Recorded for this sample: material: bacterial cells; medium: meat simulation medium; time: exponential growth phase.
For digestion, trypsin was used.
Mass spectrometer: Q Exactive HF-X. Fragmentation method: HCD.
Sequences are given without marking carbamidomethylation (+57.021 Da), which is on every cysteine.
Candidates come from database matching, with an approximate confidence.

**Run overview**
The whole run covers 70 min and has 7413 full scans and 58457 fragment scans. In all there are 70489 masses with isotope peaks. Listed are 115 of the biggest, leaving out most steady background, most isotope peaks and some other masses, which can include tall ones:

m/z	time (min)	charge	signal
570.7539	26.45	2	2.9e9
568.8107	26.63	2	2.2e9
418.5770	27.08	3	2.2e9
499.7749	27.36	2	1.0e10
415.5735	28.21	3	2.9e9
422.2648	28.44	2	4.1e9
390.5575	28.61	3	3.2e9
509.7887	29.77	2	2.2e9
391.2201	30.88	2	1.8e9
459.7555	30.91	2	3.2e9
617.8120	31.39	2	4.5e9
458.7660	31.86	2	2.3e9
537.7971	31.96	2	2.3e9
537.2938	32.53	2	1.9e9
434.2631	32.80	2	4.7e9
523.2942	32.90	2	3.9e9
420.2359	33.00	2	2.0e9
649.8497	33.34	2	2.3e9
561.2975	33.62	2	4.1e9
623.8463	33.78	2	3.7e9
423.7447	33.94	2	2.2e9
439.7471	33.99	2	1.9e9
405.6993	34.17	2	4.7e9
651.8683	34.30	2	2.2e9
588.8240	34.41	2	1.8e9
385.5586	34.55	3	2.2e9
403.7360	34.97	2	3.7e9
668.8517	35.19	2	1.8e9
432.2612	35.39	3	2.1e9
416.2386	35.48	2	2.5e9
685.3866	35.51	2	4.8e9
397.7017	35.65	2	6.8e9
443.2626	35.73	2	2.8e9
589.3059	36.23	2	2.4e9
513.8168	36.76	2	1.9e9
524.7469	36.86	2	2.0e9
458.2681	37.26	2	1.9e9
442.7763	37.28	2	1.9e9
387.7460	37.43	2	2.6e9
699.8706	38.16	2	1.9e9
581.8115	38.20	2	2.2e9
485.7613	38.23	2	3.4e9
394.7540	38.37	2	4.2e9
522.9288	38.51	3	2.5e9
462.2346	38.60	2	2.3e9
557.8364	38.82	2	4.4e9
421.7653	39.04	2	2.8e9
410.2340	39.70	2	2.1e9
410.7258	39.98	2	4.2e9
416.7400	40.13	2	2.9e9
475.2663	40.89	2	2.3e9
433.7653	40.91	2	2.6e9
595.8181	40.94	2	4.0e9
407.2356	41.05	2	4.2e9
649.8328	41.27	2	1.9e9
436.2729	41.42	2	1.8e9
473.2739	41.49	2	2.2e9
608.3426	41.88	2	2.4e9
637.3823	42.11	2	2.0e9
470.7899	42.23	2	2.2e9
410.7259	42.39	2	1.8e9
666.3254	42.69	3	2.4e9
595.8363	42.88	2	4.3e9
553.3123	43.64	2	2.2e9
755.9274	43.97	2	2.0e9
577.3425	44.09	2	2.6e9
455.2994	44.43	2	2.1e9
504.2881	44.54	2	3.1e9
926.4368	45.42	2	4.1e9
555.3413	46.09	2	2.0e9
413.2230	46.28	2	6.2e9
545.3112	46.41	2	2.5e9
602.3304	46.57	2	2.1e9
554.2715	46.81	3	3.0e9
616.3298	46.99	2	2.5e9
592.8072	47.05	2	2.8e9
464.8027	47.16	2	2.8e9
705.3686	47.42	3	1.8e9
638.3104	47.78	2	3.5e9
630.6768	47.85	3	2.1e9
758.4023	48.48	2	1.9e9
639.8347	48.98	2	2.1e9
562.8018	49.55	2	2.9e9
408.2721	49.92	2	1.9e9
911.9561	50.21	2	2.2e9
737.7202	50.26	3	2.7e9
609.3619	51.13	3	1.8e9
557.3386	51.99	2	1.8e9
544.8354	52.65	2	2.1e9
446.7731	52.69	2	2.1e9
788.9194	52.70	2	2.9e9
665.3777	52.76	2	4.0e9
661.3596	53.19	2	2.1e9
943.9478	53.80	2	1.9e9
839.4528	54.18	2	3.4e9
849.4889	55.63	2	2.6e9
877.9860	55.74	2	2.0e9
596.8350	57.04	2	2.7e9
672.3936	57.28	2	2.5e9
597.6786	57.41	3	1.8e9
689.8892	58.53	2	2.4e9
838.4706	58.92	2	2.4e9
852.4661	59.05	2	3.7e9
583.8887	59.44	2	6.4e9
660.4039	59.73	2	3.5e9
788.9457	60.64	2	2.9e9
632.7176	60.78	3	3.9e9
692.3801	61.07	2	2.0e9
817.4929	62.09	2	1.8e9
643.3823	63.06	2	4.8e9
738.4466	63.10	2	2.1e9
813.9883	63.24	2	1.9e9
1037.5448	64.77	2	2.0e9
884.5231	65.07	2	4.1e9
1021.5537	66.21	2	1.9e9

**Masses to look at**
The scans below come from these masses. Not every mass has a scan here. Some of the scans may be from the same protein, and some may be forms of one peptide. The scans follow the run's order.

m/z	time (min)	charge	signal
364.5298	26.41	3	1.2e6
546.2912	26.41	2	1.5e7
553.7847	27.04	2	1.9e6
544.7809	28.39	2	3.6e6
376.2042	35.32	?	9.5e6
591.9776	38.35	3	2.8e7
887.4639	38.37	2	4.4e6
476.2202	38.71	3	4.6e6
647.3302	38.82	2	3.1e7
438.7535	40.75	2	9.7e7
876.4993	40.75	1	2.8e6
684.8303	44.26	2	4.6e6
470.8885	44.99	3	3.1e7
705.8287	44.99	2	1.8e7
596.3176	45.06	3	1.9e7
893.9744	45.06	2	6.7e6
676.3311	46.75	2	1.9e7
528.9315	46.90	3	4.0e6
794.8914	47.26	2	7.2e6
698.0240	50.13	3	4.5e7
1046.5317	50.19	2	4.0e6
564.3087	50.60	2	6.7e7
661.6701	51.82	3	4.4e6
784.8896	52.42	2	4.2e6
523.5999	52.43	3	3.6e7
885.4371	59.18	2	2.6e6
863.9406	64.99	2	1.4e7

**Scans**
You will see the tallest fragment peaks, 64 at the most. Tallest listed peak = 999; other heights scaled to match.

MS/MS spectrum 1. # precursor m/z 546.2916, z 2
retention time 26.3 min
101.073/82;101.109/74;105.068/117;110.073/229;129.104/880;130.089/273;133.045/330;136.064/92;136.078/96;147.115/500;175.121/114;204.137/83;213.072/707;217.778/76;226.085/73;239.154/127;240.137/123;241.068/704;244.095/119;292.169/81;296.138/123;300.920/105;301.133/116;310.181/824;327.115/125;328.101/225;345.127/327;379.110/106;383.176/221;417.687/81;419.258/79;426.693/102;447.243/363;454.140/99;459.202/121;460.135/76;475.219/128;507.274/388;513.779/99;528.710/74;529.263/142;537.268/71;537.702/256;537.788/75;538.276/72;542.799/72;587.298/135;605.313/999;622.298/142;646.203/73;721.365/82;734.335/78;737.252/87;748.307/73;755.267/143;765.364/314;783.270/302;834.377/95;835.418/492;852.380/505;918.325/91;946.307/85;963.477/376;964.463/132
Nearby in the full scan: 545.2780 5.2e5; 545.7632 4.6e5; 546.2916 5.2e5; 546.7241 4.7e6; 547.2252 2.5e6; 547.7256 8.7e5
Proposed sequence: KQNVDFGQR, fairly confident, 90%
From: Glycosyl transferase family 1 domain-containing protein (CNY62_04685, A0A1D2LXV5)
Explained peaks:
| m/z | ion |
|---|---|
| 175.121 | y1 |
| 507.274 | y4 |
| 622.298 | y5 |
| 721.365 | y6 |
| 835.418 | y7 |
| 963.477 | y8 |
| 239.154 | b2-H2O |
| 240.137 | b2-NH3 |
| 101.109 | a1 |
| 101.073 | immonium Q |

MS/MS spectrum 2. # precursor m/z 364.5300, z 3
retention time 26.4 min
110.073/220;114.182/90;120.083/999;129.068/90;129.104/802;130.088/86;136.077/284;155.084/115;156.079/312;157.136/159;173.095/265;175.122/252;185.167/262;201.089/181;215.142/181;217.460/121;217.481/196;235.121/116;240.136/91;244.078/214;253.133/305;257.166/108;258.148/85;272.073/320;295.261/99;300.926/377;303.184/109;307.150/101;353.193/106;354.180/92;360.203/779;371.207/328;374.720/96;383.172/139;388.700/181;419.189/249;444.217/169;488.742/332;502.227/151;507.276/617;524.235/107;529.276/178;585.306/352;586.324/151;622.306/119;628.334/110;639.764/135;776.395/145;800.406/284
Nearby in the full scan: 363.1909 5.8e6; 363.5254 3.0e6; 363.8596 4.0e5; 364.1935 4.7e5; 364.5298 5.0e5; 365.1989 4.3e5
Same neutral mass as scan 1, in a different charge state and at about the same time. Recurring here: scan 1's y1, y4 and y5.
Proposed sequence: KQNVDFGQR, confident, 99%
From: Glycosyl transferase family 1 domain-containing protein (CNY62_04685, A0A1D2LXV5)
Explained peaks:
| m/z | ion |
|---|---|
| 175.122 | y1 |
| 303.184 | y2 |
| 360.203 | y3 |
| 507.276 | y4 |
| 622.306 | y5 |
| 257.166 | b2 |
| 371.207 | b3 |
| 585.306 | b5 |
| 240.136 | b2-NH3 |
| 353.193 | b3-H2O |
| 354.180 | b3-NH3 |
| 120.083 | immonium F |

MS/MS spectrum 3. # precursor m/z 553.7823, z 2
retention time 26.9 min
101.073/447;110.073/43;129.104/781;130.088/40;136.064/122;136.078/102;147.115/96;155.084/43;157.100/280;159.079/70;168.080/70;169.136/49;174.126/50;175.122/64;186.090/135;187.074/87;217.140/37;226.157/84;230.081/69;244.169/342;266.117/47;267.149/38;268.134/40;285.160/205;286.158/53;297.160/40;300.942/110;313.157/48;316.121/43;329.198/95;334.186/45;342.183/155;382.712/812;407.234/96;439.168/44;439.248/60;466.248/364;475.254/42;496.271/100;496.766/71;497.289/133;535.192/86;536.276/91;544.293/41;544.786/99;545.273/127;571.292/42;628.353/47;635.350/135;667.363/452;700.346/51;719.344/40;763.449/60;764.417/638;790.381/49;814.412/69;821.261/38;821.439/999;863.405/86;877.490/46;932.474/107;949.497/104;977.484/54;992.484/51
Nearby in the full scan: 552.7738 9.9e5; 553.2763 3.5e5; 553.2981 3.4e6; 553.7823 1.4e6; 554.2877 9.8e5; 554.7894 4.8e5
Proposed sequence: NN(deam)NKVEYPK, tentative, 55%; or N(deam)NNKVEYPK, tentative, 45%
From: Glycosyl transferase family 1 domain-containing protein (CNY62_04685, A0A1D2LXV5)
Explained peaks (best match):
| m/z | ion |
|---|---|
| 147.115 | y1 |
| 244.169 | y2 |
| 407.234 | y3 |
| 536.276 | y4 |
| 635.350 | y5 |
| 763.449 | y6 |
| 877.490 | y7 |
| 439.248 | y7²⁺ |
| 496.766 | y8²⁺ |
| 230.081 | b2 |
| 571.292 | b5 |
| 863.405 | b7 |
| 129.104 | y1-H2O |
| 130.088 | y1-NH3 |
| 226.157 | y2-H2O |
| 544.786 | p-H2O²⁺ |
| 545.273 | p-NH3²⁺ |
| 136.078 | immonium Y |

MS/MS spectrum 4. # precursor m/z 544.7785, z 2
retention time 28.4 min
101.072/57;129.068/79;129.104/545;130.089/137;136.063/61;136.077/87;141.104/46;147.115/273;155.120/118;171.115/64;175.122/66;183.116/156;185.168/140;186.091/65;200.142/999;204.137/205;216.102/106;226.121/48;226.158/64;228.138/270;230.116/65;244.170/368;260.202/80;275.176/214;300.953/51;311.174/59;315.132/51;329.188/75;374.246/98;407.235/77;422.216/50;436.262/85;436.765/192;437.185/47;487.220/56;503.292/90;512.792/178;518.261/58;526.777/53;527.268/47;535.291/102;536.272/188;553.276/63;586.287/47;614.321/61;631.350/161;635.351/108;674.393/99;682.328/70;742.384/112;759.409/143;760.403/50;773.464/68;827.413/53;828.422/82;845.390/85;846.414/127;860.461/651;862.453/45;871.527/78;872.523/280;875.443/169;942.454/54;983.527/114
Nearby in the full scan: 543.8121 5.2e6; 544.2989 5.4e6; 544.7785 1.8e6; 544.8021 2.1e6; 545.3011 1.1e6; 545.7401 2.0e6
Proposed sequence: NNN(-nh3)KVEYPK, tentative, 60%; or N(-nh3)NNKVEYPK, doubtful, 5%; or NN(-nh3)NKVEYPK, doubtful, 5%
From: Glycosyl transferase family 1 domain-containing protein (CNY62_04685, A0A1D2LXV5), if the peptide is right
Explained peaks (best match):
| m/z | ion |
|---|---|
| 147.115 | y1 |
| 244.170 | y2 |
| 407.235 | y3 |
| 536.272 | y4 |
| 635.351 | y5 |
| 860.461 | y7 |
| 553.276 | b5 |
| 682.328 | b6 |
| 845.390 | b7 |
| 942.454 | b8 |
| 129.104 | y1-H2O |
| 130.089 | y1-NH3 |
| 226.158 | y2-H2O |
| 518.261 | y4-H2O |
| 422.216 | y7-NH3²⁺ |
| 437.185 | b4-NH3 |
| 136.077 | immonium Y |

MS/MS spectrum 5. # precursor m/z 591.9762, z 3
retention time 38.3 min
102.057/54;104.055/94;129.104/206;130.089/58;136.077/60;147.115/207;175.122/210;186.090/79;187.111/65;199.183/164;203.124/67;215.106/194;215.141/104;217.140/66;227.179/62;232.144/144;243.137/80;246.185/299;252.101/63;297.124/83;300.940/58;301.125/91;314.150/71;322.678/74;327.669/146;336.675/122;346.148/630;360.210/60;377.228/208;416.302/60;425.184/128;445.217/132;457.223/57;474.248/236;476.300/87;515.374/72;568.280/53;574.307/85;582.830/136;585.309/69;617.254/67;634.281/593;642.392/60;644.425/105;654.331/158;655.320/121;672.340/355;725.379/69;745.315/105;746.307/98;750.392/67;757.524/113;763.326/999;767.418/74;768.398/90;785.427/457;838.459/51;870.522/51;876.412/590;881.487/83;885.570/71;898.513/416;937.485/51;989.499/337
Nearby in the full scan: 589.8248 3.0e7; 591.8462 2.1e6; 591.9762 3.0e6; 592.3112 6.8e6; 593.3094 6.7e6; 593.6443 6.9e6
Proposed sequence: KIDNNSILIECNQGR, confident, 99%
From: Glycosyl transferase family 1 domain-containing protein (CNY62_04685, A0A1D2LXV5)
Explained peaks:
| m/z | ion |
|---|---|
| 175.122 | y1 |
| 232.144 | y2 |
| 474.248 | y4 |
| 634.281 | y5 |
| 763.326 | y6 |
| 876.412 | y7 |
| 989.499 | y8 |
| 585.309 | b5 |
| 672.340 | b6 |
| 336.675 | b6²⁺ |
| 785.427 | b7 |
| 898.513 | b8 |
| 457.223 | y4-NH3 |
| 617.254 | y5-NH3 |
| 745.315 | y6-H2O |
| 746.307 | y6-NH3 |
| 568.280 | b5-NH3 |
| 654.331 | b6-H2O |
| 655.320 | b6-NH3 |
| 327.669 | b6-H2O²⁺ |
| 767.418 | b7-H2O |
| 768.398 | b7-NH3 |
| 881.487 | b8-NH3 |
| 870.522 | a8 |
| 186.090 | internal-QG |
| 199.183 | internal-IL-CO |
| 215.141 | internal-IE-CO |
| 227.179 | internal-IL |
| 243.137 | internal-IE |
| 102.057 | immonium E |

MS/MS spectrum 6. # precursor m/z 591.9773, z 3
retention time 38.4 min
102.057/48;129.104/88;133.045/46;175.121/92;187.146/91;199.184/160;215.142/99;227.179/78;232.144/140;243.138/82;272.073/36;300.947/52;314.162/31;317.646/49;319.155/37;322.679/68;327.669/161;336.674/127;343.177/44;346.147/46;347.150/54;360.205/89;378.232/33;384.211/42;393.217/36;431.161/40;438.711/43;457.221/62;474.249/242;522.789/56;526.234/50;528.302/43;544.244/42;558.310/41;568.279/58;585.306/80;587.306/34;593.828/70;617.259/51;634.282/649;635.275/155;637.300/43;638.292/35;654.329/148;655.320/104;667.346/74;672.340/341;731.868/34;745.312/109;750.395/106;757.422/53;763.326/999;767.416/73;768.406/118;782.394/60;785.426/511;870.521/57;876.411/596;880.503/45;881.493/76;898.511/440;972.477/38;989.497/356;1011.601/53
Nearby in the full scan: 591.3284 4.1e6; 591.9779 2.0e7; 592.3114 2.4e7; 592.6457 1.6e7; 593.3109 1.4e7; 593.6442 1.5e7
The same precursor as scan 5 and at about the same time. Recurring here: scan 5's b8, y1, y2, y4, y5, y6, y7 and y8.
Proposed sequence: KIDNNSILIECNQGR, confident, 99%
From: Glycosyl transferase family 1 domain-containing protein (CNY62_04685, A0A1D2LXV5)
Explained peaks:
| m/z | ion |
|---|---|
| 175.121 | y1 |
| 232.144 | y2 |
| 360.205 | y3 |
| 474.249 | y4 |
| 634.282 | y5 |
| 317.646 | y5²⁺ |
| 763.326 | y6 |
| 876.411 | y7 |
| 438.711 | y7²⁺ |
| 989.497 | y8 |
| 585.306 | b5 |
| 672.340 | b6 |
| 336.674 | b6²⁺ |
| 785.426 | b7 |
| 393.217 | b7²⁺ |
| 898.511 | b8 |
| 1011.601 | b9 |
| 343.177 | y3-NH3 |
| 457.221 | y4-NH3 |
| 617.259 | y5-NH3 |
| 745.312 | y6-H2O |
| 972.477 | y8-NH3 |
| 568.279 | b5-NH3 |
| 654.329 | b6-H2O |
| 655.320 | b6-NH3 |
| 327.669 | b6-H2O²⁺ |
| 767.416 | b7-H2O |
| 768.406 | b7-NH3 |
| 384.211 | b7-H2O²⁺ |
| 880.503 | b8-H2O |
| 881.493 | b8-NH3 |
| 870.521 | a8 |
| 199.184 | internal-IL-CO |
| 215.142 | internal-IE-CO |
| 227.179 | internal-IL |
| 243.138 | internal-IE |
| 431.161 | internal-DNNS |
| 102.057 | immonium E |
| 133.045 | immonium C(cam) |

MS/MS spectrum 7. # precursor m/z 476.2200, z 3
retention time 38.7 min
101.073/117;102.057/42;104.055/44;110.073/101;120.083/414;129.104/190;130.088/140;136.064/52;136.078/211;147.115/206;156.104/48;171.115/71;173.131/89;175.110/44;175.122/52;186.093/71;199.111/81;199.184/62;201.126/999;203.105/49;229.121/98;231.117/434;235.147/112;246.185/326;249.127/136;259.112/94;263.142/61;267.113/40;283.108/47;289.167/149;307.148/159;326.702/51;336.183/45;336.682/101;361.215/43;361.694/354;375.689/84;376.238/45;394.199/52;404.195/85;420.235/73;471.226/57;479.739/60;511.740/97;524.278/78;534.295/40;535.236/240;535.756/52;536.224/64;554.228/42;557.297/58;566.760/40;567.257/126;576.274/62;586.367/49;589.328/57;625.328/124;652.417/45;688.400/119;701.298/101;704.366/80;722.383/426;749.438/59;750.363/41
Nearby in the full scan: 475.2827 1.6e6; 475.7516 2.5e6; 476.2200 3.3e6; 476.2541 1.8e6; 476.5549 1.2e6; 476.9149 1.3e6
Proposed sequence: EFQGNM(ox)FHLCK, confident, 99%
From: Glycosyl transferase family 1 domain-containing protein (CNY62_04685, A0A1D2LXV5)
Explained peaks:
| m/z | ion |
|---|---|
| 147.115 | y1 |
| 307.148 | y2 |
| 420.235 | y3 |
| 557.297 | y4 |
| 704.366 | y5 |
| 511.740 | y8²⁺ |
| 129.104 | y1-H2O |
| 130.088 | y1-NH3 |
| 479.739 | y8-CH4SO²⁺ |
| 567.257 | y9-NH3²⁺ |
| 259.112 | b2-H2O |
| 102.057 | a1 |
| 249.127 | a2 |
| 101.073 | immonium Q |
| 104.055 | immonium M |
| 110.073 | immonium H |
| 120.083 | immonium F |
Further peaks fit a co-eluting peptide: DIPTYDVK, 2+, precursor 475.75. Ions: b2 229.121, y2 246.185, y3 361.215, y4 524.278, y5 625.328, y6 722.383

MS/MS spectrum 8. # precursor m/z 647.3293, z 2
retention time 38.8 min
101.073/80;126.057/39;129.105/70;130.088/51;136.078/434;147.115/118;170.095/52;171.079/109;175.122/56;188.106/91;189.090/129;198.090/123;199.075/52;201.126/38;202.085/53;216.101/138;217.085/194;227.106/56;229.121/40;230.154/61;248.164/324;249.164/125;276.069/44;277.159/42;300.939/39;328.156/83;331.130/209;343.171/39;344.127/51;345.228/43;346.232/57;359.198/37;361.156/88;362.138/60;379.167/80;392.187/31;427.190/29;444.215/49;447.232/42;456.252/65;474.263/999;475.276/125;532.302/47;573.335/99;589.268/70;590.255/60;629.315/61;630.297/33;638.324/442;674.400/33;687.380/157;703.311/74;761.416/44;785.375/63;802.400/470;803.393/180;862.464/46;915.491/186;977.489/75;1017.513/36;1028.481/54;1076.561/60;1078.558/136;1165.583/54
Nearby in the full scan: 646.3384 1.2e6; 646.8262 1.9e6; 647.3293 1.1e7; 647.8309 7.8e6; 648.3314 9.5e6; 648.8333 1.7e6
Proposed sequence: QSYLDNVPETK, confident, 99%
From: Glycosyl transferase family 1 domain-containing protein (CNY62_04685, A0A1D2LXV5)
Explained peaks:
| m/z | ion |
|---|---|
| 147.115 | y1 |
| 248.164 | y2 |
| 474.263 | y4 |
| 573.335 | y5 |
| 687.380 | y6 |
| 802.400 | y7 |
| 915.491 | y8 |
| 1078.558 | y9 |
| 1165.583 | y10 |
| 216.101 | b2 |
| 379.167 | b3 |
| 129.105 | y1-H2O |
| 130.088 | y1-NH3 |
| 230.154 | y2-H2O |
| 359.198 | y3-H2O |
| 456.252 | y4-H2O |
| 785.375 | y7-NH3 |
| 198.090 | b2-H2O |
| 199.075 | b2-NH3 |
| 361.156 | b3-H2O |
| 362.138 | b3-NH3 |
| 589.268 | b5-H2O |
| 590.255 | b5-NH3 |
| 703.311 | b6-H2O |
| 1028.481 | b9-H2O |
| 101.073 | a1 |
| 188.106 | a2 |
| 638.324 | p-H2O²⁺ |
| 201.126 | internal-LD-CO |
| 227.106 | internal-PE |
| 229.121 | internal-LD |
| 249.164 | internal-YL-CO |
| 277.159 | internal-YL |
| 328.156 | internal-PET |
| 392.187 | internal-YLD |
| 136.078 | immonium Y |
Further peaks fit a co-eluting peptide: SEVDTSIEEGVK, 2+, precursor 646.82. Ions: b2 217.085, y7 761.416, y8 862.464, y9 977.489, y10 1076.561

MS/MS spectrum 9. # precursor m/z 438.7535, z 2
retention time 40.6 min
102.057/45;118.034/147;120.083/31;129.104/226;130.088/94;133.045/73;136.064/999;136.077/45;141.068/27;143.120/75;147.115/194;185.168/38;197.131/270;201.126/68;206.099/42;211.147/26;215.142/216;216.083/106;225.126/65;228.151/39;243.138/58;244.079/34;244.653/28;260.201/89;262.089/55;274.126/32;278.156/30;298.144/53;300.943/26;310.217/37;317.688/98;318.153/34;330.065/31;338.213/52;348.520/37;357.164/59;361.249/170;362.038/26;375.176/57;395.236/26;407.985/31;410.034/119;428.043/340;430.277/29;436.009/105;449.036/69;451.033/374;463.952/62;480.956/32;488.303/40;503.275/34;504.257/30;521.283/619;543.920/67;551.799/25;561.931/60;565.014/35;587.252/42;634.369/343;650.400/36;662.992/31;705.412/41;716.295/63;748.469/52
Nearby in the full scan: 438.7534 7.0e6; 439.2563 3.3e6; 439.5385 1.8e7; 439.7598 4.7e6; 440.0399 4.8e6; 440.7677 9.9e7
Proposed sequence: ELICTLK, confident, 98%
From: Glycosyl transferase family 1 domain-containing protein (CNY62_04685, A0A1D2LXV5)
Explained peaks:
| m/z | ion |
|---|---|
| 147.115 | y1 |
| 260.201 | y2 |
| 361.249 | y3 |
| 521.283 | y4 |
| 634.369 | y5 |
| 317.688 | y5²⁺ |
| 243.138 | b2 |
| 129.104 | y1-H2O |
| 130.088 | y1-NH3 |
| 503.275 | y4-H2O |
| 504.257 | y4-NH3 |
| 225.126 | b2-H2O |
| 338.213 | b3-H2O |
| 102.057 | a1 |
| 215.142 | a2 |
| 357.164 | internal-ICT-H2O |
| 375.176 | internal-ICT |
| 133.045 | immonium C(cam) |

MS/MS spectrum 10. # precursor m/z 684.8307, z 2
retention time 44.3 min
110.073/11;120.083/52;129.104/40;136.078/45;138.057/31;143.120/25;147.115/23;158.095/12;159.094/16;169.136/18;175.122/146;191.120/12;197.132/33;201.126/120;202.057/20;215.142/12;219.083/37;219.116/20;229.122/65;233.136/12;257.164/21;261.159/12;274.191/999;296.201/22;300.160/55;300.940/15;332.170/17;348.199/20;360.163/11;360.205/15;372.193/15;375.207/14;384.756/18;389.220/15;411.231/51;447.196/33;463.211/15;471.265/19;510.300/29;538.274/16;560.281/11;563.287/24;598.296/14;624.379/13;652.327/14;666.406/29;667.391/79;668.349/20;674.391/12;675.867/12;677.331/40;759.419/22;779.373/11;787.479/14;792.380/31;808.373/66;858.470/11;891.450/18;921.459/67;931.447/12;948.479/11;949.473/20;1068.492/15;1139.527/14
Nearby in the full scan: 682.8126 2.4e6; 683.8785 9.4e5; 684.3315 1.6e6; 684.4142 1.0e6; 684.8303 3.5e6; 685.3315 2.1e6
Proposed sequence: DIAM(ox)LMNSQSNK picked at isotope +1, confident, 98%
From: Glycosyl transferase family 1 domain-containing protein (CNY62_04685, A0A1D2LXV5)
Explained peaks:
| m/z | ion |
|---|---|
| 147.115 | y1 |
| 261.159 | y2 |
| 563.287 | y5 |
| 677.331 | y6 |
| 808.373 | y7 |
| 921.459 | y8 |
| 1068.492 | y9 |
| 1139.527 | y10 |
| 229.122 | b2 |
| 300.160 | b3 |
| 447.196 | b4 |
| 560.281 | b5 |
| 129.104 | y1-H2O |
| 201.126 | a2 |
| 652.327 | p-CH4SO²⁺ |

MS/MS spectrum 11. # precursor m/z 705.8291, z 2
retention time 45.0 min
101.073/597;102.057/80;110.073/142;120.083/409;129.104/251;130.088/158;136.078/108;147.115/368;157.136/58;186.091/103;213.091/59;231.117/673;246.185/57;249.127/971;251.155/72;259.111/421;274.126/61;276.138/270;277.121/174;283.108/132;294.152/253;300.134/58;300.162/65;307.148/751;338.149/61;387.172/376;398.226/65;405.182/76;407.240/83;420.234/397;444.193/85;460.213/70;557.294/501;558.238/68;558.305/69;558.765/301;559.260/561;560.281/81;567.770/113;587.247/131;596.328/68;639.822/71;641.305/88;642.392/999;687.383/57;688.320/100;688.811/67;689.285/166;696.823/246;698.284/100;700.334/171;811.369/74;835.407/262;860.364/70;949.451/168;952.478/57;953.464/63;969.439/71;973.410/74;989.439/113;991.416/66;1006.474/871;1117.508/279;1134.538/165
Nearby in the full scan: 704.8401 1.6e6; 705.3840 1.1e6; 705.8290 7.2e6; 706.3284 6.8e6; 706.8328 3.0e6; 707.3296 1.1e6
Compared with scan 7, this peptide measures about 15.99 Da lighter. Recurring here: that scan's y1, y2, y3 and y4.
Proposed sequence: EFQGNMFHLCK, confident, 99%
From: Glycosyl transferase family 1 domain-containing protein (CNY62_04685, A0A1D2LXV5)
Explained peaks:
| m/z | ion |
|---|---|
| 147.115 | y1 |
| 307.148 | y2 |
| 420.234 | y3 |
| 557.294 | y4 |
| 835.407 | y6 |
| 949.451 | y7 |
| 1006.474 | y8 |
| 1134.538 | y9 |
| 567.770 | y9²⁺ |
| 641.305 | y10²⁺ |
| 277.121 | b2 |
| 405.182 | b3 |
| 991.416 | b8 |
| 129.104 | y1-H2O |
| 130.088 | y1-NH3 |
| 989.439 | y8-NH3 |
| 1117.508 | y9-NH3 |
| 559.260 | y9-NH3²⁺ |
| 259.111 | b2-H2O |
| 387.172 | b3-H2O |
| 444.193 | b4-H2O |
| 558.238 | b5-H2O |
| 689.285 | b6-H2O |
| 973.410 | b8-H2O |
| 102.057 | a1 |
| 249.127 | a2 |
| 696.823 | p-H2O²⁺ |
| 186.091 | internal-QG |
| 251.155 | internal-HL |
| 274.126 | internal-LC |
| 276.138 | internal-FQ |
| 300.134 | internal-QGN |
| 398.226 | internal-FHL |
| 101.073 | immonium Q |
| 110.073 | immonium H |
| 120.083 | immonium F |

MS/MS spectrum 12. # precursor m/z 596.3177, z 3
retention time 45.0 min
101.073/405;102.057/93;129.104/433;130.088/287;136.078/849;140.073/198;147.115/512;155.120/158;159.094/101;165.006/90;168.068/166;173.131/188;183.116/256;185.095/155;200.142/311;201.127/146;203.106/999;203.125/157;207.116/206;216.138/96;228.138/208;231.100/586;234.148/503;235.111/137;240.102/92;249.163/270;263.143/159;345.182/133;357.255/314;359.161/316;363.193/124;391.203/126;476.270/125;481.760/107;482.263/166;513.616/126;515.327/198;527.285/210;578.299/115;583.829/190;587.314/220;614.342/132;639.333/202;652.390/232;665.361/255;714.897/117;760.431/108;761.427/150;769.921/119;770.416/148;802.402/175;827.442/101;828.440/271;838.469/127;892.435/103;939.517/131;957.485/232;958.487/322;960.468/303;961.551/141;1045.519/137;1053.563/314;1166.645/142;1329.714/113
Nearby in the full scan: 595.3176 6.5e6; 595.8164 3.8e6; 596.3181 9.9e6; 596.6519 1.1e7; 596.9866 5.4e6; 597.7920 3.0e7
Proposed sequence: TEQVYINTWHGTPLK, confident, 99%
From: Glycosyl transferase family 1 domain-containing protein (CNY62_04685, A0A1D2LXV5)
Explained peaks:
| m/z | ion |
|---|---|
| 147.115 | y1 |
| 357.255 | y3 |
| 515.327 | y5 |
| 652.390 | y6 |
| 838.469 | y7 |
| 939.517 | y8 |
| 1053.563 | y9 |
| 527.285 | y9²⁺ |
| 1166.645 | y10 |
| 583.829 | y10²⁺ |
| 1329.714 | y11 |
| 665.361 | y11²⁺ |
| 714.897 | y12²⁺ |
| 231.100 | b2 |
| 359.161 | b3 |
| 129.104 | y1-H2O |
| 130.088 | y1-NH3 |
| 249.163 | y5-H2O²⁺ |
| 769.921 | y13-H2O²⁺ |
| 770.416 | y13-NH3²⁺ |
| 203.106 | a2 |
| 200.142 | internal-QV-CO |
| 228.138 | internal-QV |
| 263.143 | internal-VY |
| 391.203 | internal-QVY |
| 101.073 | immonium Q |
| 102.057 | immonium E |
| 136.078 | immonium Y |
| 159.094 | immonium W |

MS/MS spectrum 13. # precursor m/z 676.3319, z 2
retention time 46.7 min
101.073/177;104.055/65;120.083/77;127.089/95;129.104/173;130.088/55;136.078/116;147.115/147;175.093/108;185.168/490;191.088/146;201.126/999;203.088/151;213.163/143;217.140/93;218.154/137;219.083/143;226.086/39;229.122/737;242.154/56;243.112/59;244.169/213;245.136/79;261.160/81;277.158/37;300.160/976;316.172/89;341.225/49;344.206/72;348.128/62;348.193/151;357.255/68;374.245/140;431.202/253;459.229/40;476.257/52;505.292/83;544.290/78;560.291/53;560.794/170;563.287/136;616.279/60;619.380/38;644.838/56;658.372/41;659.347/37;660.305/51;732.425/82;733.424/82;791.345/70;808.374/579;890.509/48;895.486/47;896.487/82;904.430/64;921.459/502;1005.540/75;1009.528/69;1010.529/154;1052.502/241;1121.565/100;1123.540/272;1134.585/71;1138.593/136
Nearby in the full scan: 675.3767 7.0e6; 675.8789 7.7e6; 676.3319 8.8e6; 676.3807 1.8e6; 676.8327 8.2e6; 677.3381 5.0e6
Proposed sequence: DIAMLMNSQSNK, confident, 99%
From: Glycosyl transferase family 1 domain-containing protein (CNY62_04685, A0A1D2LXV5)
Explained peaks:
| m/z | ion |
|---|---|
| 147.115 | y1 |
| 261.160 | y2 |
| 348.193 | y3 |
| 476.257 | y4 |
| 563.287 | y5 |
| 808.374 | y7 |
| 921.459 | y8 |
| 1052.502 | y9 |
| 1123.540 | y10 |
| 229.122 | b2 |
| 300.160 | b3 |
| 431.202 | b4 |
| 544.290 | b5 |
| 129.104 | y1-H2O |
| 130.088 | y1-NH3 |
| 459.229 | y4-NH3 |
| 660.305 | y6-NH3 |
| 791.345 | y7-NH3 |
| 904.430 | y8-NH3 |
| 201.126 | a2 |
| 175.093 | internal-AM-CO |
| 203.088 | internal-AM |
| 217.140 | internal-ML-CO |
| 245.136 | internal-ML |
| 316.172 | internal-IAM |
| 101.073 | immonium Q |
| 104.055 | immonium M |

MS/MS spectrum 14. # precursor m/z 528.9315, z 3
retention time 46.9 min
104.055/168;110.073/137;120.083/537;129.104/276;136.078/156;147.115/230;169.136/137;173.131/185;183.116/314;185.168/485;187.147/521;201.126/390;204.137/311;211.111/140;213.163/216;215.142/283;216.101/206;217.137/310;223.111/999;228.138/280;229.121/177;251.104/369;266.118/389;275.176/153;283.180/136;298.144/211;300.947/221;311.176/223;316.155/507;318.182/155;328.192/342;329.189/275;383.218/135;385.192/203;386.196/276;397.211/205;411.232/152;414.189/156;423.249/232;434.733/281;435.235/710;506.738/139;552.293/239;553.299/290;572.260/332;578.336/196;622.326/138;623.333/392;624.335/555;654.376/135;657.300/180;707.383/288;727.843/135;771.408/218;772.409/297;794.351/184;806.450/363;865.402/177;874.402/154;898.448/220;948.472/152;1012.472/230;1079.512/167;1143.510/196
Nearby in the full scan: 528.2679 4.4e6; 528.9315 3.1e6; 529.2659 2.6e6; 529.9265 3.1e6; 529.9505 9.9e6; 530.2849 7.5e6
Proposed sequence: INTIMFAHTDM(ox)FK, confident, 99%
From: Glycosyl transferase family 1 domain-containing protein (CNY62_04685, A0A1D2LXV5)
Explained peaks:
| m/z | ion |
|---|---|
| 147.115 | y1 |
| 657.300 | y5 |
| 865.402 | y7 |
| 1012.472 | y8 |
| 506.738 | y8²⁺ |
| 1143.510 | y9 |
| 572.260 | y9²⁺ |
| 228.138 | b2 |
| 329.189 | b3 |
| 129.104 | y1-H2O |
| 948.472 | y8-CH4SO |
| 1079.512 | y9-CH4SO |
| 727.843 | y12-NH3²⁺ |
| 211.111 | b2-NH3 |
| 311.176 | b3-H2O |
| 104.055 | immonium M |
| 110.073 | immonium H |
| 120.083 | immonium F |
Further peaks fit a co-eluting peptide: SYVEFLNGK, 2+, precursor 528.78. Ions: y2 204.137, b2 251.104, y3 318.182, y5 578.336, y6 707.383, y7 806.450

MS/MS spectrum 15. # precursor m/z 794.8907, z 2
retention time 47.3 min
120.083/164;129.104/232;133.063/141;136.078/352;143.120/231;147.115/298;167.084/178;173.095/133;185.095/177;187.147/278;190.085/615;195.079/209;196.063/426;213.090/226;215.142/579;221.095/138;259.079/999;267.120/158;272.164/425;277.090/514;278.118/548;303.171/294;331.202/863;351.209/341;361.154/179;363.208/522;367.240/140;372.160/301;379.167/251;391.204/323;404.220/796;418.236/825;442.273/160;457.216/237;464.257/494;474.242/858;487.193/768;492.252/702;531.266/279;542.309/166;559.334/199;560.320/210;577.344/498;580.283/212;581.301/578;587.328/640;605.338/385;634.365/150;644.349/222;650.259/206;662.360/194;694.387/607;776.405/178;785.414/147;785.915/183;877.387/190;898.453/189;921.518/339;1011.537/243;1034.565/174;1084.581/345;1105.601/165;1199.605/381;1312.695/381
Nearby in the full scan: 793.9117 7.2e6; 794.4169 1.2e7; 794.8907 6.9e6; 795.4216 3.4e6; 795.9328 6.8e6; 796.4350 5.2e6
Proposed sequence: EM(ox)LDYQVIYSPSK, confident, 99%
From: Glycosyl transferase family 1 domain-containing protein (CNY62_04685, A0A1D2LXV5)
Explained peaks:
| m/z | ion |
|---|---|
| 147.115 | y1 |
| 331.202 | y3 |
| 418.236 | y4 |
| 581.301 | y5 |
| 694.387 | y6 |
| 921.518 | y8 |
| 1084.581 | y9 |
| 1199.605 | y10 |
| 1312.695 | y11 |
| 277.090 | b2 |
| 129.104 | y1-H2O |
| 213.090 | b2-CH4SO |
| 259.079 | b2-H2O |
| 372.160 | b3-H2O |
| 487.193 | b4-H2O |
| 650.259 | b5-H2O |
| 877.387 | b7-H2O |
| 391.204 | internal-YQV |
| 136.078 | immonium Y |

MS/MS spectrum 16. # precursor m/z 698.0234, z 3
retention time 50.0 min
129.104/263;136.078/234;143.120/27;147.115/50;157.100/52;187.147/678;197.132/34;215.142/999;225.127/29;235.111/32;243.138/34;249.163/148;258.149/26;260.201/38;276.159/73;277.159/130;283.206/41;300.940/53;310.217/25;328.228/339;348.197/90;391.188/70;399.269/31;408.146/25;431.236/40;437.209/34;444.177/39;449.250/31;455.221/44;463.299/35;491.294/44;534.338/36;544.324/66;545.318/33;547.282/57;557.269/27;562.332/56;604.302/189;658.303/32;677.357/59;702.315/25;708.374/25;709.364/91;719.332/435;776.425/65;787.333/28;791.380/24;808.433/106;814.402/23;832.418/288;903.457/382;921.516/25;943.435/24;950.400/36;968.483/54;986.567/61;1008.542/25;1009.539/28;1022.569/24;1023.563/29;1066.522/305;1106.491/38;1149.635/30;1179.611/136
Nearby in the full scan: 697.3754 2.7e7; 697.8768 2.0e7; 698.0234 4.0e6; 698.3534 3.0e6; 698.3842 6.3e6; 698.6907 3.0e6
Proposed sequence: GVYEDIHEYPIVNTSDLK, fairly confident, 90%
From: Glycosyl transferase family 1 domain-containing protein (CNY62_04685, A0A1D2LXV5)
Explained peaks:
| m/z | ion |
|---|---|
| 147.115 | y1 |
| 260.201 | y2 |
| 677.357 | y6 |
| 776.425 | y7 |
| 986.567 | y9 |
| 1149.635 | y10 |
| 708.374 | y12²⁺ |
| 968.483 | y16²⁺ |
| 157.100 | b2 |
| 943.435 | b8 |
| 1106.491 | b9 |
| 129.104 | a2 |
| 136.078 | immonium Y |

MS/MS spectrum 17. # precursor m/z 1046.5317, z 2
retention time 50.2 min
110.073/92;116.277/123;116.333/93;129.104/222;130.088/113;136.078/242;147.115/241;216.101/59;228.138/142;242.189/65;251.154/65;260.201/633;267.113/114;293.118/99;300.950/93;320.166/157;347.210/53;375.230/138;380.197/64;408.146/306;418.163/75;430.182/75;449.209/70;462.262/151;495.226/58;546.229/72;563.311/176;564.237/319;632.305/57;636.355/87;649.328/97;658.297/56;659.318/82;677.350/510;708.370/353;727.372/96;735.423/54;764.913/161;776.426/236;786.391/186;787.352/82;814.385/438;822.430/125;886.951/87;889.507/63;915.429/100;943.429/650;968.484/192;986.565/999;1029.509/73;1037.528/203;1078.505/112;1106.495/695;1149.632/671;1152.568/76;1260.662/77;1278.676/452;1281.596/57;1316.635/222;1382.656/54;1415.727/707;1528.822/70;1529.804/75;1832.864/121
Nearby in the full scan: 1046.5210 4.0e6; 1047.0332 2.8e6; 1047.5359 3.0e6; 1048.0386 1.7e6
Same neutral mass as scan 16, at another charge and at about the same time. Shared peaks include scan 16's y1, y2, y6, y7, y9, y10, y12²⁺ and y16²⁺.
Proposed sequence: GVYEDIHEYPIVNTSDLK, confident, 99%
From: Glycosyl transferase family 1 domain-containing protein (CNY62_04685, A0A1D2LXV5)
Explained peaks:
| m/z | ion |
|---|---|
| 147.115 | y1 |
| 260.201 | y2 |
| 375.230 | y3 |
| 462.262 | y4 |
| 563.311 | y5 |
| 677.350 | y6 |
| 776.426 | y7 |
| 889.507 | y8 |
| 986.565 | y9 |
| 1149.632 | y10 |
| 1278.676 | y11 |
| 1415.727 | y12 |
| 708.370 | y12²⁺ |
| 1528.822 | y13 |
| 764.913 | y13²⁺ |
| 822.430 | y14²⁺ |
| 886.951 | y15²⁺ |
| 968.484 | y16²⁺ |
| 320.166 | b3 |
| 449.209 | b4 |
| 564.237 | b5 |
| 814.385 | b7 |
| 943.429 | b8 |
| 1106.495 | b9 |
| 1316.635 | b11 |
| 1832.864 | b16 |
| 130.088 | y1-NH3 |
| 242.189 | y2-H2O |
| 1260.662 | y11-H2O |
| 546.229 | b5-H2O |
| 659.318 | b6-H2O |
| 129.104 | a2 |
| 786.391 | a7 |
| 915.429 | a8 |
| 1078.505 | a9 |
| 1037.528 | p-H2O²⁺ |
| 216.101 | internal-NT |
| 251.154 | internal-IH |
| 267.113 | internal-HE |
| 293.118 | internal-YE |
| 380.197 | internal-IHE |
| 408.146 | internal-YED |
| 418.163 | internal-NTSD |
| 430.182 | internal-HEY |
| 495.226 | internal-EDIH |
| 110.073 | immonium H |
| 136.078 | immonium Y |

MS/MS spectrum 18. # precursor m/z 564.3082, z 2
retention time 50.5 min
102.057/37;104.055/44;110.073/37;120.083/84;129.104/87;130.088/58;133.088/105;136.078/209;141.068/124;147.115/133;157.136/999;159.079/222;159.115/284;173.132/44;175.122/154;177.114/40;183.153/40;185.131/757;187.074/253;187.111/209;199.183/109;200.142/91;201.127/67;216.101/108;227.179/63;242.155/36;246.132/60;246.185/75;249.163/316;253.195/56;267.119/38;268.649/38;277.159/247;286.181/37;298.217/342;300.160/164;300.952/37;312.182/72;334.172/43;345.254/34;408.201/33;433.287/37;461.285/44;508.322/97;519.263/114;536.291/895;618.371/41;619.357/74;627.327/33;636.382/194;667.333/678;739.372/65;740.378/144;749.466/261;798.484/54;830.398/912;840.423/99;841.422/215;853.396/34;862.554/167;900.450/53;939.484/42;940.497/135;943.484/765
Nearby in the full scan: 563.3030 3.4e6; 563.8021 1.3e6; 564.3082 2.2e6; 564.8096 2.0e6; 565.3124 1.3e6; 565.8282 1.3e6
Proposed sequence: AILYMPTYR, confident, 99%
From: Glycosyl transferase family 1 domain-containing protein (CNY62_04685, A0A1D2LXV5)
Explained peaks:
| m/z | ion |
|---|---|
| 175.122 | y1 |
| 536.291 | y4 |
| 268.649 | y4²⁺ |
| 667.333 | y5 |
| 334.172 | y5²⁺ |
| 830.398 | y6 |
| 943.484 | y7 |
| 185.131 | b2 |
| 298.217 | b3 |
| 461.285 | b4 |
| 519.263 | y4-NH3 |
| 157.136 | a2 |
| 433.287 | a4 |
| 199.183 | internal-IL-CO |
| 227.179 | internal-IL |
| 249.163 | internal-LY-CO |
| 277.159 | internal-LY |
| 408.201 | internal-LYM |
| 104.055 | immonium M |
| 136.078 | immonium Y |

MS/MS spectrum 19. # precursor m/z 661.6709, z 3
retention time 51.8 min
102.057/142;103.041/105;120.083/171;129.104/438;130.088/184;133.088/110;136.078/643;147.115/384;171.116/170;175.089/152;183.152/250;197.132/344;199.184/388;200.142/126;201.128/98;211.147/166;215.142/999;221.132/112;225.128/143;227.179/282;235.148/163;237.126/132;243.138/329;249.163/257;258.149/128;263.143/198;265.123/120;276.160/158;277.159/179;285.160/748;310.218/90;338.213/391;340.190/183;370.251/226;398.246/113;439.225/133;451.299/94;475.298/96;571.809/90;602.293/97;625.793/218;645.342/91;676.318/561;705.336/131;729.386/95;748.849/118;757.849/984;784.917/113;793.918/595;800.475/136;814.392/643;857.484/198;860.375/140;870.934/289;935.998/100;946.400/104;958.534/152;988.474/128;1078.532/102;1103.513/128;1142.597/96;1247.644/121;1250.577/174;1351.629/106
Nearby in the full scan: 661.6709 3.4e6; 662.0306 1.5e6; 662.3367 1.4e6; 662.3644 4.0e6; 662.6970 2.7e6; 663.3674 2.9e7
Proposed sequence: EIILYTFDKEEYYEK, confident, 99%
From: Glycosyl transferase family 1 domain-containing protein (CNY62_04685, A0A1D2LXV5)
Explained peaks:
| m/z | ion |
|---|---|
| 147.115 | y1 |
| 276.160 | y2 |
| 439.225 | y3 |
| 602.293 | y4 |
| 860.375 | y6 |
| 988.474 | y7 |
| 1103.513 | y8 |
| 1250.577 | y9 |
| 625.793 | y9²⁺ |
| 1351.629 | y10 |
| 676.318 | y10²⁺ |
| 757.849 | y11²⁺ |
| 814.392 | y12²⁺ |
| 870.934 | y13²⁺ |
| 243.138 | b2 |
| 129.104 | y1-H2O |
| 130.088 | y1-NH3 |
| 258.149 | y2-H2O |
| 748.849 | y11-H2O²⁺ |
| 225.128 | b2-H2O |
| 338.213 | b3-H2O |
| 451.299 | b4-H2O |
| 102.057 | a1 |
| 215.142 | a2 |
| 199.184 | internal-II-CO |
| 227.179 | internal-II |
| 237.126 | internal-YT-CO |
| 249.163 | internal-LY-CO |
| 265.123 | internal-YT |
| 277.159 | internal-LY |
| 120.083 | immonium F |
| 136.078 | immonium Y |

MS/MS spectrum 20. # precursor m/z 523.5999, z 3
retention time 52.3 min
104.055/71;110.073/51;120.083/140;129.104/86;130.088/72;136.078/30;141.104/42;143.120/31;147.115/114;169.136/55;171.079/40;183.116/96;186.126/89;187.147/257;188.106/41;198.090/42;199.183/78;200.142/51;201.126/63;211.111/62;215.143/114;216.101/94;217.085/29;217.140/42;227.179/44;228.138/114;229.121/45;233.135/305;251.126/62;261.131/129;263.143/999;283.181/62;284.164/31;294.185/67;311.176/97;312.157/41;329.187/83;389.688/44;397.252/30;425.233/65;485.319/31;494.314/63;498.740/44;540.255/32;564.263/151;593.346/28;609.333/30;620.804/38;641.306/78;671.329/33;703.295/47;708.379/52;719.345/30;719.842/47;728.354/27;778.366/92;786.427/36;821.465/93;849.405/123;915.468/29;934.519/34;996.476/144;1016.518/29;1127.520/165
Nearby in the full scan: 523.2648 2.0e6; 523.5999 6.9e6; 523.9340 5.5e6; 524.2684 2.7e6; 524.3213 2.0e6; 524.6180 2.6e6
Relative to scan 14, the neutral mass is about 15.99 Da lighter. Recurring here: that scan's b2, b3 and y1. Shifted by that mass, divided by the ion's charge: that scan's y5 to 641.306, y7 to 849.405, y8 to 996.476, y8²⁺ to 498.740, y9 to 1127.520.
Proposed sequence: INTIMFAHTDMFK, confident, 99%
From: Glycosyl transferase family 1 domain-containing protein (CNY62_04685, A0A1D2LXV5)
Explained peaks:
| m/z | ion |
|---|---|
| 147.115 | y1 |
| 294.185 | y2 |
| 425.233 | y3 |
| 540.255 | y4 |
| 641.306 | y5 |
| 778.366 | y6 |
| 389.688 | y6²⁺ |
| 849.405 | y7 |
| 996.476 | y8 |
| 498.740 | y8²⁺ |
| 1127.520 | y9 |
| 564.263 | y9²⁺ |
| 620.804 | y10²⁺ |
| 671.329 | y11²⁺ |
| 728.354 | y12²⁺ |
| 228.138 | b2 |
| 329.187 | b3 |
| 129.104 | y1-H2O |
| 130.088 | y1-NH3 |
| 719.345 | y12-H2O²⁺ |
| 719.842 | y12-NH3²⁺ |
| 211.111 | b2-NH3 |
| 311.176 | b3-H2O |
| 312.157 | b3-NH3 |
| 200.142 | a2 |
| 104.055 | immonium M |
| 110.073 | immonium H |
| 120.083 | immonium F |

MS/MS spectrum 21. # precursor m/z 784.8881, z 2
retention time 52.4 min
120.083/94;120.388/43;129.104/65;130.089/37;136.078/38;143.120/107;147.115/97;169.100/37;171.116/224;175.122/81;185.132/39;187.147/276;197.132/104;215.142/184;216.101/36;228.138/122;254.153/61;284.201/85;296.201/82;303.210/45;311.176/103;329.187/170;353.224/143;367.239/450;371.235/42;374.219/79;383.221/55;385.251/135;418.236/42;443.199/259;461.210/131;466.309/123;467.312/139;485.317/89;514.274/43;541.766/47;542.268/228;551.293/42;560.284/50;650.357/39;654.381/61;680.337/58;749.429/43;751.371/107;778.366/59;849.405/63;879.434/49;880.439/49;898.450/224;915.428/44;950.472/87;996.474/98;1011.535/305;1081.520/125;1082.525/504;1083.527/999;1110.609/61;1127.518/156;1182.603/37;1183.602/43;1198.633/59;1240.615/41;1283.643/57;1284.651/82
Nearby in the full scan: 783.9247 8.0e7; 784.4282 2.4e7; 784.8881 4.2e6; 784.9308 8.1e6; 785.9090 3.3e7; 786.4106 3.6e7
Same neutral mass as scan 20, at another charge and at about the same time. The peaks in common include scan 20's b2, b3, y1, y6, y7, y8 and y9.
Proposed sequence: INTIMFAHTDMFK, fairly confident, 90%
From: Glycosyl transferase family 1 domain-containing protein (CNY62_04685, A0A1D2LXV5)
Explained peaks:
| m/z | ion |
|---|---|
| 147.115 | y1 |
| 778.366 | y6 |
| 849.405 | y7 |
| 996.474 | y8 |
| 1127.518 | y9 |
| 1240.615 | y10 |
| 228.138 | b2 |
| 329.187 | b3 |
| 129.104 | y1-H2O |
| 130.089 | y1-NH3 |
| 311.176 | b3-H2O |
| 120.083 | immonium F |

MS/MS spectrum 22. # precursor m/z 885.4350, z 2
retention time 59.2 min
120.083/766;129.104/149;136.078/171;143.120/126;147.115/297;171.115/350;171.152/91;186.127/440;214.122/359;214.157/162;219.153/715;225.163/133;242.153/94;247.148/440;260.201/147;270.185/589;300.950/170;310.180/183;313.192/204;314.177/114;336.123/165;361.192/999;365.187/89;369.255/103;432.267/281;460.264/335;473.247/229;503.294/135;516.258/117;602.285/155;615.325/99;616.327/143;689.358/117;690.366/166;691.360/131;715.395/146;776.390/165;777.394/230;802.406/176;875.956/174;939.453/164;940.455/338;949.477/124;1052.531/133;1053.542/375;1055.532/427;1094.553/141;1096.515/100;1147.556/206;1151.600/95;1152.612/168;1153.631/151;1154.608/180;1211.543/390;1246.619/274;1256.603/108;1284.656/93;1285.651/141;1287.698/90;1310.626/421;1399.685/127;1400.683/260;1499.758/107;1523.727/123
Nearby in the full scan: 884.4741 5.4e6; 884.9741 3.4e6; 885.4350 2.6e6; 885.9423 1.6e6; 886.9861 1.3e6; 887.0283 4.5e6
Proposed sequence: FVNVVDM(ox)FSLEYYK, fairly confident, 90%
From: Glycosyl transferase family 1 domain-containing protein (CNY62_04685, A0A1D2LXV5)
Explained peaks:
| m/z | ion |
|---|---|
| 147.115 | y1 |
| 310.180 | y2 |
| 473.247 | y3 |
| 602.285 | y4 |
| 802.406 | y6 |
| 949.477 | y7 |
| 1096.515 | y8 |
| 1211.543 | y9 |
| 1310.626 | y10 |
| 1523.727 | y12 |
| 247.148 | b2 |
| 361.192 | b3 |
| 460.264 | b4 |
| 129.104 | y1-H2O |
| 1246.619 | y10-CH4SO |
| 219.153 | a2 |
| 432.267 | a4 |
| 313.192 | internal-VNV |
| 314.177 | internal-VVD |
| 120.083 | immonium F |
| 136.078 | immonium Y |

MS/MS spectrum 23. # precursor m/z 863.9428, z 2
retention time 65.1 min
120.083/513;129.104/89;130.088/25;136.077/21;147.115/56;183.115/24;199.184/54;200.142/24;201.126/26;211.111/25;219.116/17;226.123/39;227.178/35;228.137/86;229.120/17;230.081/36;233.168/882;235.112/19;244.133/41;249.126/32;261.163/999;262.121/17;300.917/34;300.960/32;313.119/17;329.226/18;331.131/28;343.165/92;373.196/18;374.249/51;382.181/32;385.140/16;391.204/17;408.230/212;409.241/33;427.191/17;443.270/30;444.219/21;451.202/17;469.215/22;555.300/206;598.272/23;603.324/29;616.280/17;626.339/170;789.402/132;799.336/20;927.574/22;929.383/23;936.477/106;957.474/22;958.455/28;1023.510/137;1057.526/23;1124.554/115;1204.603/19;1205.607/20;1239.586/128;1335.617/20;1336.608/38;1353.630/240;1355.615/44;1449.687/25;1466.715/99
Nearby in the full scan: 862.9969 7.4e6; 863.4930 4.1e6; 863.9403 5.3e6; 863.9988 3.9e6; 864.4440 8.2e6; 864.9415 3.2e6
Proposed sequence: FLINDTSFYAFFNK, confident, 99%
From: Glycosyl transferase family 1 domain-containing protein (CNY62_04685, A0A1D2LXV5)
Explained peaks:
| m/z | ion |
|---|---|
| 147.115 | y1 |
| 408.230 | y3 |
| 555.300 | y4 |
| 626.339 | y5 |
| 789.402 | y6 |
| 936.477 | y7 |
| 1023.510 | y8 |
| 1124.554 | y9 |
| 1239.586 | y10 |
| 1353.630 | y11 |
| 261.163 | b2 |
| 374.249 | b3 |
| 603.324 | b5 |
| 1466.715 | b12 |
| 129.104 | y1-H2O |
| 130.088 | y1-NH3 |
| 244.133 | y2-NH3 |
| 391.204 | y3-NH3 |
| 1335.617 | y11-H2O |
| 1336.608 | y11-NH3 |
| 1449.687 | b12-NH3 |
| 233.168 | a2 |
| 199.184 | internal-LI-CO |
| 200.142 | internal-IN-CO |
| 219.116 | internal-AF |
| 227.178 | internal-LI |
| 228.137 | internal-IN |
| 230.081 | internal-ND |
| 235.112 | internal-SF |
| 262.121 | internal-FN |
| 313.119 | internal-NDT-H2O |
| 331.131 | internal-NDT |
| 343.165 | internal-IND |
| 382.181 | internal-FYA |
| 444.219 | internal-INDT |
| 469.215 | internal-SFYA |
| 120.083 | immonium F |
| 136.077 | immonium Y |

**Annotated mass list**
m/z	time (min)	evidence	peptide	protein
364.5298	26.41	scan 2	KQNVDFGQR	Glycosyl transferase family 1 domain-containing protein (A0A1D2LXV5)
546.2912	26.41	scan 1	KQNVDFGQR	Glycosyl transferase family 1 domain-containing protein (A0A1D2LXV5)
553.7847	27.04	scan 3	NN(deam)NKVEYPK (site uncertain)	Glycosyl transferase family 1 domain-containing protein (A0A1D2LXV5)
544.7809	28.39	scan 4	NNN(-nh3)KVEYPK (uncertain)	Glycosyl transferase family 1 domain-containing protein (A0A1D2LXV5), if the peptide is right
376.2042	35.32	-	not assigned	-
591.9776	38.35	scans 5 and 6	KIDNNSILIECNQGR	Glycosyl transferase family 1 domain-containing protein (A0A1D2LXV5)
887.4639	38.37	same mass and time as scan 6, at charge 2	KIDNNSILIECNQGR	Glycosyl transferase family 1 domain-containing protein (A0A1D2LXV5)
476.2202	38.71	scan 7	EFQGNM(ox)FHLCK	Glycosyl transferase family 1 domain-containing protein (A0A1D2LXV5)
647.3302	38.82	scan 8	QSYLDNVPETK	Glycosyl transferase family 1 domain-containing protein (A0A1D2LXV5)
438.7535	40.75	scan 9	ELICTLK	Glycosyl transferase family 1 domain-containing protein (A0A1D2LXV5)
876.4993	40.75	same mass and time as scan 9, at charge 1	ELICTLK	Glycosyl transferase family 1 domain-containing protein (A0A1D2LXV5)
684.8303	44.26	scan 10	DIAM(ox)LMNSQSNK picked at isotope +1	Glycosyl transferase family 1 domain-containing protein (A0A1D2LXV5)
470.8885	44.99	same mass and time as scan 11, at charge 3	EFQGNMFHLCK	Glycosyl transferase family 1 domain-containing protein (A0A1D2LXV5)
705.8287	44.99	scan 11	EFQGNMFHLCK	Glycosyl transferase family 1 domain-containing protein (A0A1D2LXV5)
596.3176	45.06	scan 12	TEQVYINTWHGTPLK	Glycosyl transferase family 1 domain-containing protein (A0A1D2LXV5)
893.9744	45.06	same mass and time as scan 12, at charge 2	TEQVYINTWHGTPLK	Glycosyl transferase family 1 domain-containing protein (A0A1D2LXV5)
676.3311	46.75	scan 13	DIAMLMNSQSNK	Glycosyl transferase family 1 domain-containing protein (A0A1D2LXV5)
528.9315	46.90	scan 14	INTIMFAHTDM(ox)FK	Glycosyl transferase family 1 domain-containing protein (A0A1D2LXV5)
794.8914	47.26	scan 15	EM(ox)LDYQVIYSPSK	Glycosyl transferase family 1 domain-containing protein (A0A1D2LXV5)
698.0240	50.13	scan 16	GVYEDIHEYPIVNTSDLK	Glycosyl transferase family 1 domain-containing protein (A0A1D2LXV5)
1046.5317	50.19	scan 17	GVYEDIHEYPIVNTSDLK	Glycosyl transferase family 1 domain-containing protein (A0A1D2LXV5)
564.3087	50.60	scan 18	AILYMPTYR	Glycosyl transferase family 1 domain-containing protein (A0A1D2LXV5)
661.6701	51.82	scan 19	EIILYTFDKEEYYEK	Glycosyl transferase family 1 domain-containing protein (A0A1D2LXV5)
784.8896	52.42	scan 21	INTIMFAHTDMFK	Glycosyl transferase family 1 domain-containing protein (A0A1D2LXV5)
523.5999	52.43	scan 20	INTIMFAHTDMFK	Glycosyl transferase family 1 domain-containing protein (A0A1D2LXV5)
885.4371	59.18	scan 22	FVNVVDM(ox)FSLEYYK	Glycosyl transferase family 1 domain-containing protein (A0A1D2LXV5)
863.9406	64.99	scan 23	FLINDTSFYAFFNK	Glycosyl transferase family 1 domain-containing protein (A0A1D2LXV5)

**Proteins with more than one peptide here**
- Scans 1, 2, 3, 5, 6, 7, 8, 9, 10, 11, 12, 13, 14, 15, 16, 17, 18, 19, 20, 21, 22 and 23: 15 peptides of Glycosyl transferase family 1 domain-containing protein (CNY62_04685, A0A1D2LXV5). These scans cover residues 11-19, 28-53, 88-101, 108-121, 123-137, 217-225, 308-322, 324-357, 523-547, 579-589 and 614-626 of its 891 residues. Scan 4 may belong here too.